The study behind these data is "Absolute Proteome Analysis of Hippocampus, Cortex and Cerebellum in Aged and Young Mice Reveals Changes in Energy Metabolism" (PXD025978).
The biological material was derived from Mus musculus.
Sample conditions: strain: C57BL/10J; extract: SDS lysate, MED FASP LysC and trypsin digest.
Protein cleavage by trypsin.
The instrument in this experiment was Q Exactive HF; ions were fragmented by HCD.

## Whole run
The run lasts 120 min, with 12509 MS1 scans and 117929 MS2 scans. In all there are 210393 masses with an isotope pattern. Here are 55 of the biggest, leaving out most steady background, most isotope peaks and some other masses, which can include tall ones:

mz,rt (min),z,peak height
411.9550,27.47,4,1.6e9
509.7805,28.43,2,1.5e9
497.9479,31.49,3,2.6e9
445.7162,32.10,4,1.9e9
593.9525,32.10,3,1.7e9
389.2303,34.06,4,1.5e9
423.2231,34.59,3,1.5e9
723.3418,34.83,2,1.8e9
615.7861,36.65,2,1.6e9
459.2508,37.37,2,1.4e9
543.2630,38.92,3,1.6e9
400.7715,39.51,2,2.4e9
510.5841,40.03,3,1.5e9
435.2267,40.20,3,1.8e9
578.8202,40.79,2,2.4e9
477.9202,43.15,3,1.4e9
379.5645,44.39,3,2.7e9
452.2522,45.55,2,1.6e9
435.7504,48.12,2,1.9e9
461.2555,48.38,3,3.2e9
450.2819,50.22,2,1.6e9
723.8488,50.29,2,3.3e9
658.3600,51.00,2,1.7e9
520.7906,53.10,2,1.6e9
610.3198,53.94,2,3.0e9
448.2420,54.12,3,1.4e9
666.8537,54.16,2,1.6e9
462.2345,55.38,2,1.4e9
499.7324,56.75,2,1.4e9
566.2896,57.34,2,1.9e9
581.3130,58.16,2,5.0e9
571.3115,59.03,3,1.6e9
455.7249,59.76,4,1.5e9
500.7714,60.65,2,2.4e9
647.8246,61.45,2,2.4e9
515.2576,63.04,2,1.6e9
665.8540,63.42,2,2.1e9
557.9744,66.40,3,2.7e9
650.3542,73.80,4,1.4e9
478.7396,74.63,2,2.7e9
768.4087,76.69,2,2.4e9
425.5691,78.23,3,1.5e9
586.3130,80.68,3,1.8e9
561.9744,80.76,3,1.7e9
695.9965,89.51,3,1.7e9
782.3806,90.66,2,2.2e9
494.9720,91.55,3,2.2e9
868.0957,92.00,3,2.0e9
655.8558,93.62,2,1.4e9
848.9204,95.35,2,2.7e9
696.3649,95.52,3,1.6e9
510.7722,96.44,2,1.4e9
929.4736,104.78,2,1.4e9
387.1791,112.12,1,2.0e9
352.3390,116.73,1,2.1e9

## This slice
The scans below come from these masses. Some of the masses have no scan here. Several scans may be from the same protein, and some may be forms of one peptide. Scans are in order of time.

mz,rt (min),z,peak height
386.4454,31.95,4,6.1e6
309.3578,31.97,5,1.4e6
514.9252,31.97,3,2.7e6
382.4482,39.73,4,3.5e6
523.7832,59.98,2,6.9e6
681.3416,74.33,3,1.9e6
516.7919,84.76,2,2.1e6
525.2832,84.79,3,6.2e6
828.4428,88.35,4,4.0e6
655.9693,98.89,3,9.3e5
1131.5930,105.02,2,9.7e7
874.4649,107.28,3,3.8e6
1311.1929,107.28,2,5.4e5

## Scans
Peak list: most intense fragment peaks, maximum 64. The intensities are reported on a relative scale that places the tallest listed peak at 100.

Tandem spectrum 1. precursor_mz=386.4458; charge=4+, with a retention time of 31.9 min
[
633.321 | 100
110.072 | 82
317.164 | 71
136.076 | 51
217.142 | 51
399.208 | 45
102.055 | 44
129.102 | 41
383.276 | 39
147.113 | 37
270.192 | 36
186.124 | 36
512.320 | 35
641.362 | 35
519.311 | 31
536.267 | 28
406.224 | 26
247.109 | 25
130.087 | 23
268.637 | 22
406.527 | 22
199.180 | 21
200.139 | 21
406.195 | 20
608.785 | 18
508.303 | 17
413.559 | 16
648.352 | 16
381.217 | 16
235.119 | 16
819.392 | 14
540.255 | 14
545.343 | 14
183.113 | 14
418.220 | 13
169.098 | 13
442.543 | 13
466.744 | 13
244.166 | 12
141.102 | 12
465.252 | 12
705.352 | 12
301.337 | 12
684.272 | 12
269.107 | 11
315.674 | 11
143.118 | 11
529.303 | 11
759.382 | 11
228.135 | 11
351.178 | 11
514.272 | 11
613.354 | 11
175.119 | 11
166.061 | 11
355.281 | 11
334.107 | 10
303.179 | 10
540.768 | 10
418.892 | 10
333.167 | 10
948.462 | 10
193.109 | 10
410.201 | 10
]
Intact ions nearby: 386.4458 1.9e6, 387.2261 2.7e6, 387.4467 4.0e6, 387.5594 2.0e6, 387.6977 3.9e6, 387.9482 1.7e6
Fragment assignments: y3 (399.208) | y4 (536.267) | y4 2+ (268.637) | y5 (633.321) | y5 2+ (317.164) | y8 (948.462) | y9 2+ (540.255) | y10 2+ (608.785) | y10 3+ (406.195) | b2 (228.135) | a2 (200.139) | int MDS (334.107) | int NVH (351.178) | H immonium (110.072) | y10 3+ isotope (406.527)
Possible sequences: {"LNVHMDSIPHHRS": 0.99}
Likely interfering peptide: RIIEEICRK, 3+, precursor 387.23. Ions: y1 (147.113) | b2 (270.192) | b3 (383.276) | y3 (406.224) | b4 (512.320) | b5 (641.362) | y5 (648.352)

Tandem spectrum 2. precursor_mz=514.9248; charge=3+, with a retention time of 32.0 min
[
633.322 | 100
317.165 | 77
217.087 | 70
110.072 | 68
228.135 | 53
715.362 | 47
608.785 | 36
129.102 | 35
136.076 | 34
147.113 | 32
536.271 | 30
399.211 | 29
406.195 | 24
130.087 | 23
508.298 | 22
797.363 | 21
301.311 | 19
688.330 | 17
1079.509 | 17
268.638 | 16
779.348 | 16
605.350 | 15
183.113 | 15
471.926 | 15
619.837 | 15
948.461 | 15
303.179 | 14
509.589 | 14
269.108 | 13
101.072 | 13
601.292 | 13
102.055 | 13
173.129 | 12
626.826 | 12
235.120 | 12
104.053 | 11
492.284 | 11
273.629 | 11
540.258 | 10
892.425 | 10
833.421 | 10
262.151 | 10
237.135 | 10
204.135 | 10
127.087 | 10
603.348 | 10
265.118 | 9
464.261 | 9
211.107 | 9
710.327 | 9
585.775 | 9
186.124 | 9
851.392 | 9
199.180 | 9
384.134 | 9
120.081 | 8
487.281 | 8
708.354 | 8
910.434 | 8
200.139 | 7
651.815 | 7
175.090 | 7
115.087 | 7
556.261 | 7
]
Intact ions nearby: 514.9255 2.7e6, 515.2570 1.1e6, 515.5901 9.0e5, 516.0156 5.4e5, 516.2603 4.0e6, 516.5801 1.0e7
Same neutral mass as scan 1, at another charge and at about the same time. Recurring here: scan 1's y4, y4 2+, y5, y5 2+, y8, y9 2+, y10 2+ and y10 3+.
Fragment assignments: y2 (262.151) | y3 (399.211) | y4 (536.271) | y4 2+ (268.638) | y5 (633.322) | y5 2+ (317.165) | y8 (948.461) | y9 (1079.509) | y9 2+ (540.258) | y10 2+ (608.785) | y10 3+ (406.195) | b2 (228.135) | b4 (464.261) | b6 (710.327) | b7 (797.363) | b8 (910.434) | b2-NH3 (211.107) | b7-H2O (779.348) | b8-H2O (892.425) | a2 (200.139) | int PH (235.120) | int VH (237.135) | int HM (269.108) | int HMD (384.134) | M immonium (104.053) | H immonium (110.072)
Possible sequences: {"LNVHMDSIPHHRS": 0.99}

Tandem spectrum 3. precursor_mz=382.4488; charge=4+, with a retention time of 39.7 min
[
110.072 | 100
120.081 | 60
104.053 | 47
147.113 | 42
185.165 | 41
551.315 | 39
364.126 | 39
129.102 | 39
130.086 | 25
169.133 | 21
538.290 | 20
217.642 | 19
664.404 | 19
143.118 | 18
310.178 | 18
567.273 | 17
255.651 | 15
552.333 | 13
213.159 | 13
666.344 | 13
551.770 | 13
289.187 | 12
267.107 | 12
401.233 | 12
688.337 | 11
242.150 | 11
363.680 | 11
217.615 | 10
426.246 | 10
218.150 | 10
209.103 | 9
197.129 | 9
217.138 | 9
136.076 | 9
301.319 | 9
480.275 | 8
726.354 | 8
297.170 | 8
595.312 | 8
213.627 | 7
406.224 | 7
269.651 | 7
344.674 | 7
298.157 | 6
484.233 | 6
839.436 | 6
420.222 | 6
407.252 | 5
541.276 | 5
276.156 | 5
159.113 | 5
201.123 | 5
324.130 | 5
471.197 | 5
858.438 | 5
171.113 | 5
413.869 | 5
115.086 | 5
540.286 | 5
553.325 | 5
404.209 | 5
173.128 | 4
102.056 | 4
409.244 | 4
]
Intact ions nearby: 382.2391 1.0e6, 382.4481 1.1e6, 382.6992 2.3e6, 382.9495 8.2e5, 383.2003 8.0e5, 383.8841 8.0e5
Fragment assignments: -
Possible sequences: unknown

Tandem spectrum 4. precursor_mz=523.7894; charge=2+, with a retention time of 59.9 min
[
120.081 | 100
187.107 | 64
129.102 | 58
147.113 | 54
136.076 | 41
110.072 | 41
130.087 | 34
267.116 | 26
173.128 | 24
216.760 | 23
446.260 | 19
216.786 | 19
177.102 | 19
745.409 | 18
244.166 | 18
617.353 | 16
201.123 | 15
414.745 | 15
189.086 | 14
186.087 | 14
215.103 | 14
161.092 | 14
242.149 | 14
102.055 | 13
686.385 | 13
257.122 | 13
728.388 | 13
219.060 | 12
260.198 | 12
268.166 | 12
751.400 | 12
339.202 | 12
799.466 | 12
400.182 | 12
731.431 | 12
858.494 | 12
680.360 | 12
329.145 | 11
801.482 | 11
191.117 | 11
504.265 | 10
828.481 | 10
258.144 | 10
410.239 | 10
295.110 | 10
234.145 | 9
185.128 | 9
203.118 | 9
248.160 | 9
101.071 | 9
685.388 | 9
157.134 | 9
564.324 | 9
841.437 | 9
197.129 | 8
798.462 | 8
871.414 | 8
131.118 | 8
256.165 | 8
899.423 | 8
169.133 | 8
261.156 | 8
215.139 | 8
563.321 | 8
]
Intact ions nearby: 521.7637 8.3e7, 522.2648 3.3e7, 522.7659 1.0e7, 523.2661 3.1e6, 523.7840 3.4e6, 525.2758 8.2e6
Fragment assignments: y1 (147.113) | y4 (504.265) | y5 (617.353) | y6 (745.409) | y7 (858.494) | b2 (189.086) | y1-H2O (129.102) | y1-NH3 (130.087) | y2-H2O (258.144) | y6-NH3 (728.388) | a2 (161.092) | Q immonium (101.071) | E immonium (102.055)
Possible sequences: {"TSIQIDLEK": 0.99}

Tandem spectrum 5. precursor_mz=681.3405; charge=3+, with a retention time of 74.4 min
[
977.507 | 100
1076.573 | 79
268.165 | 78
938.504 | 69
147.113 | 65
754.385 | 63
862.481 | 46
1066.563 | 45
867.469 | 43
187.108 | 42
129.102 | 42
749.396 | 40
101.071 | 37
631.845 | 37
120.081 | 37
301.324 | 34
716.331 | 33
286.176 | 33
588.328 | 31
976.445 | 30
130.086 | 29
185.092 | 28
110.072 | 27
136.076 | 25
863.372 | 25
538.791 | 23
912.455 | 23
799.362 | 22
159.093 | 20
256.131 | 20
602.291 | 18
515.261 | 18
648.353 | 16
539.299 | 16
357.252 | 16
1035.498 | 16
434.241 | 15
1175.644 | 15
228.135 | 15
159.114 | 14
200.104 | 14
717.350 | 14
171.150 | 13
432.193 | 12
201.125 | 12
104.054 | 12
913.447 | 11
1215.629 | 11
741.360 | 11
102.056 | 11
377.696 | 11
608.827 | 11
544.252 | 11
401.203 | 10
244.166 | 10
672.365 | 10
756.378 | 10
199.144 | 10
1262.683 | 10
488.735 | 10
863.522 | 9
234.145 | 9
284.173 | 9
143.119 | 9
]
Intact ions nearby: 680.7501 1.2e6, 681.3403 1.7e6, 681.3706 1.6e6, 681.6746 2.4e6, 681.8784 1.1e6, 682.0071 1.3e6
Fragment assignments: y1 (147.113) | y2 (284.173) | y5 (515.261) | y6 (602.291) | y7 (716.331) | y8 (863.372) | y8 2+ (432.193) | y9 (976.445) | y9 2+ (488.735) | b2 (185.092) | b3 (256.131) | b7 (754.385) | b7 2+ (377.696) | b8 (867.469) | b8 2+ (434.241) | b9 (938.504) | b10 (1066.563) | y1-H2O (129.102) | y1-NH3 (130.086) | y9-CH4SO (912.455) | y10-NH3 2+ (544.252) | b12-CH4SO (1262.683) | a3 (228.135) | Q immonium (101.071) | M immonium (104.054) | H immonium (110.072)
Possible sequences: {"[+42.0106]-AAAVRQDLAQLM[+15.9949]NSSGSHK": 0.99}

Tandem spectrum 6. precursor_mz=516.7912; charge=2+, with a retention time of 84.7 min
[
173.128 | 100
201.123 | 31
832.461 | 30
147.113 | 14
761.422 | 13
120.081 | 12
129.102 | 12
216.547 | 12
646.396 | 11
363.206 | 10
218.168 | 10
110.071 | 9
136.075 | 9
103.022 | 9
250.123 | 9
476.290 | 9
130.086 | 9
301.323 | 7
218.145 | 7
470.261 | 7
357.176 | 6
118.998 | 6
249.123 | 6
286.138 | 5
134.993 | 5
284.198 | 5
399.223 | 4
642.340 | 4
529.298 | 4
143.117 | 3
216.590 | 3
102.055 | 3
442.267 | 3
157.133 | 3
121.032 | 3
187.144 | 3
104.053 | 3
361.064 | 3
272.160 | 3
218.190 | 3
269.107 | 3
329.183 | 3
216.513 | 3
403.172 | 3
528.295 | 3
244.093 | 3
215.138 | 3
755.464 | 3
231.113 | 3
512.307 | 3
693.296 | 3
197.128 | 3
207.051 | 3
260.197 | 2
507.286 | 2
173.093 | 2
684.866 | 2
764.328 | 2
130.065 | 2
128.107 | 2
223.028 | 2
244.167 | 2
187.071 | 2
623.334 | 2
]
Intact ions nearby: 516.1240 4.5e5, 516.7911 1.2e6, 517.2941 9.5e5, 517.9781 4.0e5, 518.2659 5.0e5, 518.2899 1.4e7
Fragment assignments: y1 (147.113) | y2 (250.123) | y3 (363.206) | y4 (476.290) | y6 (646.396) | y7 (761.422) | y8 (832.461) | b2 (201.123) | b3 (272.160) | y1-H2O (129.102) | y1-NH3 (130.086) | a2 (173.128) | a3 (244.167) | int AD (187.071) | int ADG (244.093) | int GIL (284.198) | int DGI (286.138) | int LADG (357.176) | int DGIL (399.223)
Possible sequences: {"SLADGILLCK": 0.99}

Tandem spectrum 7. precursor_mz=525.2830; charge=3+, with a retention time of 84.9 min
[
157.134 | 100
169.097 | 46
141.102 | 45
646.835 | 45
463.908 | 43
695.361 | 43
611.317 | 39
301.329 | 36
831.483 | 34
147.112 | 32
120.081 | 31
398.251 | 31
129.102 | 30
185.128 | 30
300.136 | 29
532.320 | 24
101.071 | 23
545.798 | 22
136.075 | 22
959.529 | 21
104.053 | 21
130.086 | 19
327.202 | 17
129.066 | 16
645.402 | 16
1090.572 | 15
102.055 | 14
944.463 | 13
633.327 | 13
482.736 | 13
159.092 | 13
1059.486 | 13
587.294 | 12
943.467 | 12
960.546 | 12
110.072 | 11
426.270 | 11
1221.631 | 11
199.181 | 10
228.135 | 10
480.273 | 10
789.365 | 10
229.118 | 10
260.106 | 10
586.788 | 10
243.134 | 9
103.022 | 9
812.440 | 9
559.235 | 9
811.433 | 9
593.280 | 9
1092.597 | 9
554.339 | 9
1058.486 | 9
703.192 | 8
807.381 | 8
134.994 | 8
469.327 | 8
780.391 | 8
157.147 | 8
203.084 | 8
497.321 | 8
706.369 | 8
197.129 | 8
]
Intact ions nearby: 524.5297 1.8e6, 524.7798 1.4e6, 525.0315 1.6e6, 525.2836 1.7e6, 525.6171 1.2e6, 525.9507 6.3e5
Fragment assignments: y1 (147.112) | y4 (532.320) | y5 (645.402) | y6 (831.483) | y7 (959.529) | y7 2+ (480.273) | y8 (1090.572) | y8 2+ (545.798) | y9 (1221.631) | y9 2+ (611.317) | y10 2+ (646.835) | y11 2+ (695.361) | y11 3+ (463.908) | b2 (185.128) | y1-H2O (129.102) | y1-NH3 (130.086) | a2 (157.134) | int PA-CO (141.102) | int PA (169.097) | int AM (203.084) | int MQ (260.106) | int PAM (300.136) | int PAMMQ (559.235) | Q immonium (101.071) | M immonium (104.053) | W immonium (159.092)
Possible sequences: {"ALPAMMQWIRTQK": 0.99}

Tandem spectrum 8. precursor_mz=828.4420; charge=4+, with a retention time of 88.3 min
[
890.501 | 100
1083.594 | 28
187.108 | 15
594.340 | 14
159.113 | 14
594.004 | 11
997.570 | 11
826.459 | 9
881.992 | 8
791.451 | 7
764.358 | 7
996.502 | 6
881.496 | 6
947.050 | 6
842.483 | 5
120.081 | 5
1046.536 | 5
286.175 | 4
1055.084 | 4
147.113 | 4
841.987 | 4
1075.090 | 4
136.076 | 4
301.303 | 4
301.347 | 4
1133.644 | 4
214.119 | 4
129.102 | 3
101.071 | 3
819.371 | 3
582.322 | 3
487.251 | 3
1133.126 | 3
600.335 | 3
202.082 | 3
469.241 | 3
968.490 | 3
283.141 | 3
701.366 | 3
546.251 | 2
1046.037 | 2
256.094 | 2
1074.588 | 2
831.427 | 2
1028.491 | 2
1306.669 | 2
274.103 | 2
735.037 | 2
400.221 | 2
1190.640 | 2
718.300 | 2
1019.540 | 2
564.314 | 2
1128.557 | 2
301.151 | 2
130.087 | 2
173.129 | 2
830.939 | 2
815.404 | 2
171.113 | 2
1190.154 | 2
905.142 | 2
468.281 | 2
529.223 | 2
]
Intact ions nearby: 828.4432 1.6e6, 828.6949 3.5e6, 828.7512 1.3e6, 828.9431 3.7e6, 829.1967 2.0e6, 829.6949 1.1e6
Fragment assignments: y1 (147.113) | y14 2+ (791.451) | y16 2+ (890.501) | y16 3+ (594.004) | y17 2+ (947.050) | y18 2+ (997.570) | y19 2+ (1055.084) | y20 2+ (1083.594) | y21 2+ (1133.126) | y22 2+ (1190.154) | b2 (187.108) | b3 (286.175) | b4 (400.221) | b5 (487.251) | b6 (600.335) | y1-H2O (129.102) | y1-NH3 (130.087) | y16-H2O 2+ (881.496) | y16-NH3 2+ (881.992) | y20-H2O 2+ (1074.588) | b5-H2O (469.241) | b6-H2O (582.322) | b12-NH3 (1128.557) | a2 (159.113) | int NS (202.082) | int VN (214.119) | int GDT-H2O (256.094) | int GDT (274.103) | int VNS-H2O (283.141) | int VNS (301.151) | Q immonium (101.071) | y16 3+ isotope (594.340) | y20-H2O 2+ isotope (1075.090)
Possible sequences: {"SVVNSITGSSNVGDTLPTGQLSNIPWRRAGVK": 0.90}

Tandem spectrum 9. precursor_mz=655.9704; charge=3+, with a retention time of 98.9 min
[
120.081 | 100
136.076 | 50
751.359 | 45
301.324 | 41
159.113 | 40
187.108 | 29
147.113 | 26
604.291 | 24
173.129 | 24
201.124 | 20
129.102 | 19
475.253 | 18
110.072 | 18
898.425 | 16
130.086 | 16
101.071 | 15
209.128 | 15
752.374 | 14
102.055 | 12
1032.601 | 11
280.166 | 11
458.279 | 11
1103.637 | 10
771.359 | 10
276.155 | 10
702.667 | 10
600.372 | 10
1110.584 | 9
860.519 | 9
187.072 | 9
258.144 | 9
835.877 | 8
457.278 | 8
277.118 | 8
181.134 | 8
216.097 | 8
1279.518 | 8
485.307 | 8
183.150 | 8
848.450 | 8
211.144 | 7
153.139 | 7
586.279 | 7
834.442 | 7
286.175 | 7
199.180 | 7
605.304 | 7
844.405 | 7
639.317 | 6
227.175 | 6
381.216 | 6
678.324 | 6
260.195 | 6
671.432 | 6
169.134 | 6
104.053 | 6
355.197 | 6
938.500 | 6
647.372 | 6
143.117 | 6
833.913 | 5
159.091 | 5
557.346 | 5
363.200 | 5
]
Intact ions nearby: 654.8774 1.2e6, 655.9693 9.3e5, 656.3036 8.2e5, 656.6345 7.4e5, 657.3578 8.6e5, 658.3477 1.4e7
Fragment assignments: y1 (147.113) | y2 (276.155) | y4 (475.253) | y5 (604.291) | y6 (751.359) | y7 (898.425) | y10 (1279.518) | b2 (187.108) | b3 (286.175) | y1-H2O (129.102) | y1-NH3 (130.086) | y2-H2O (258.144) | y5-H2O (586.279) | b4-H2O (355.197) | a2 (159.113) | int SQ (216.097) | int FE (277.118) | Q immonium (101.071) | E immonium (102.055) | F immonium (120.081) | Y immonium (136.076)
Possible sequences: {"SVVSQSVCDYFFEAQEK": 0.99}

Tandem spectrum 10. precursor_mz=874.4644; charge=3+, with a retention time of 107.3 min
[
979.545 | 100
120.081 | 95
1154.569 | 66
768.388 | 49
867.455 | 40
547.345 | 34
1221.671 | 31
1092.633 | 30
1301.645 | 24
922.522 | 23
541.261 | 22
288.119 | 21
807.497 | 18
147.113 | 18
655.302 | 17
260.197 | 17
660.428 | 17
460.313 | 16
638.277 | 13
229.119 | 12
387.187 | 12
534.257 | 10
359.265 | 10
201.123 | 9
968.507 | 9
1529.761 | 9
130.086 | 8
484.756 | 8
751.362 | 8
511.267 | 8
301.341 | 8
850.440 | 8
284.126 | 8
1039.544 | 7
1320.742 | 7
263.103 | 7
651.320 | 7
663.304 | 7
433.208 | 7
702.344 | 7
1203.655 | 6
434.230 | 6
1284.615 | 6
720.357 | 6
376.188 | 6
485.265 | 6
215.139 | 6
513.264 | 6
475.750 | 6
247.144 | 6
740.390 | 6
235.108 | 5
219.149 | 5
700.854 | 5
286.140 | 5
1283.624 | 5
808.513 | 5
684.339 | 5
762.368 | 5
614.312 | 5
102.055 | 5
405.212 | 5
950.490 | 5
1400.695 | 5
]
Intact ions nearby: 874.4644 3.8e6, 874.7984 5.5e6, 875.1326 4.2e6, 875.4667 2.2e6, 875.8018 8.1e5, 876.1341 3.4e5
Fragment assignments: y1 (147.113) | y2 (260.197) | y3 (359.265) | y4 (460.313) | y5 (547.345) | y6 (660.428) | y7 (807.497) | y8 (922.522) | y9 (979.545) | y10 (1092.633) | y11 (1221.671) | y12 (1320.742) | b3 (284.126) | b6 (541.261) | b7 (655.302) | b8 (768.388) | b9 (867.455) | b10 (968.507) | b11 (1039.544) | b12 (1154.569) | b13 (1301.645) | b14 (1400.695) | b15 (1529.761) | y1-NH3 (130.086) | y11-H2O (1203.655) | b7-NH3 (638.277) | b8-NH3 (751.362) | b10-H2O (950.490) | b13-H2O (1283.624) | b13-NH3 (1284.615) | a6 (513.264) | a8 (740.390) | int VT (201.123) | int FV-CO (219.149) | int VE (229.119) | int DF-CO (235.108) | int FV (247.144) | int DF (263.103) | int LGD (286.140) | int TAD (288.119) | int FVE (376.188) | int ESGI (387.187) | int ADFV (433.208) | E immonium (102.055) | F immonium (120.081)
Possible sequences: {"PGESGINIVTADFVELGDFISTVIK": 0.99}

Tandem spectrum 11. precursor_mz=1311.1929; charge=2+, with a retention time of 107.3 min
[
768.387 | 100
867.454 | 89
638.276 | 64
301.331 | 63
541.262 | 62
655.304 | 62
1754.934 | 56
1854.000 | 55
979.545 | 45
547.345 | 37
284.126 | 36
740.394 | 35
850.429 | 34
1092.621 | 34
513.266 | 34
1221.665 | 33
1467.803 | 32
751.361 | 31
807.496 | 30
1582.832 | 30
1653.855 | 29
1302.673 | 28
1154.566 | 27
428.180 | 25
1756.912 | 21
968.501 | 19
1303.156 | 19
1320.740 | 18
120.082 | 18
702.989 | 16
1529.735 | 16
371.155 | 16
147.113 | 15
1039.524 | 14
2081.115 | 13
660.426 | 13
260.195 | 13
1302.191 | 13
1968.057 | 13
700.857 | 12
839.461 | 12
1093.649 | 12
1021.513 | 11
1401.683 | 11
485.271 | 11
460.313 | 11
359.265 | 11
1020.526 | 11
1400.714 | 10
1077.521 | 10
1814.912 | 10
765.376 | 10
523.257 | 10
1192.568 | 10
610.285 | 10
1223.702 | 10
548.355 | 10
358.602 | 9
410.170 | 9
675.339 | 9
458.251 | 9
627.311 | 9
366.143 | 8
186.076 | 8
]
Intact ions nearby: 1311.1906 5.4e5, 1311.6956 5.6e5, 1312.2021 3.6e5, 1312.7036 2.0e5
The same neutral mass as scan 10, at another charge and at about the same time. Shared peaks include that scan's y4, y5, y6, y7, y9, y10, y11 and y12.
Fragment assignments: y1 (147.113) | y2 (260.195) | y3 (359.265) | y4 (460.313) | y5 (547.345) | y6 (660.426) | y7 (807.496) | y9 (979.545) | y10 (1092.621) | y11 (1221.665) | y12 (1320.740) | y13 (1467.803) | y14 (1582.832) | y15 (1653.855) | y16 (1754.934) | y17 (1854.000) | y19 (2081.115) | b3 (284.126) | b4 (371.155) | b5 (428.180) | b6 (541.262) | b7 (655.304) | b8 (768.387) | b9 (867.454) | b10 (968.501) | b11 (1039.524) | b12 (1154.566) | b14 (1400.714) | b15 (1529.735) | b5-H2O (410.170) | b6-H2O (523.257) | b7-NH3 (638.276) | b8-NH3 (751.361) | b9-NH3 (850.429) | b11-H2O (1021.513) | a6 (513.266) | a7 (627.311) | a8 (740.394) | a9 (839.461) | precursor-H2O 2+ (1302.191) | precursor-NH3 2+ (1302.673) | F immonium (120.082)
Possible sequences: {"PGESGINIVTADFVELGDFISTVIK": 0.99}

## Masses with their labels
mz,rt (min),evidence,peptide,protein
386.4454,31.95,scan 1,LNVHMDSIPHHRS,Selenot
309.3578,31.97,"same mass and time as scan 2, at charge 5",LNVHMDSIPHHRS,Selenot
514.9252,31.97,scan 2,LNVHMDSIPHHRS,Selenot
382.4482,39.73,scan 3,unknown,-
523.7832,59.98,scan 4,TSIQIDLEK,Ikbkb
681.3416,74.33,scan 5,[+42.0106]-AAAVRQDLAQLM[+15.9949]NSSGSHK,Cops4
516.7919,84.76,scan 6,SLADGILLCK,Pls1
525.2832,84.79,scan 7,ALPAMMQWIRTQK,Plcxd3
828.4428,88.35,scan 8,SVVNSITGSSNVGDTLPTGQLSNIPWRRAGVK,Ap3m1
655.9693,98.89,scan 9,SVVSQSVCDYFFEAQEK,Ap3m1
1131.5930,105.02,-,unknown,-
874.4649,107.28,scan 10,PGESGINIVTADFVELGDFISTVIK,Plcxd3
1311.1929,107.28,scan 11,PGESGINIVTADFVELGDFISTVIK,Plcxd3

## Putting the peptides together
- Scans 7, 10 and 11: 2 peptides of PI-PLC X domain-containing protein 3 (Plcxd3, Q8BLJ3). These scans cover residues 272-309 of its 321 residues.
- Scans 8 and 9: 2 peptides of AP-3 complex subunit mu-1 (Ap3m1, Q9JKC8). These scans cover residues 22-38 and 142-173 of its 418 residues.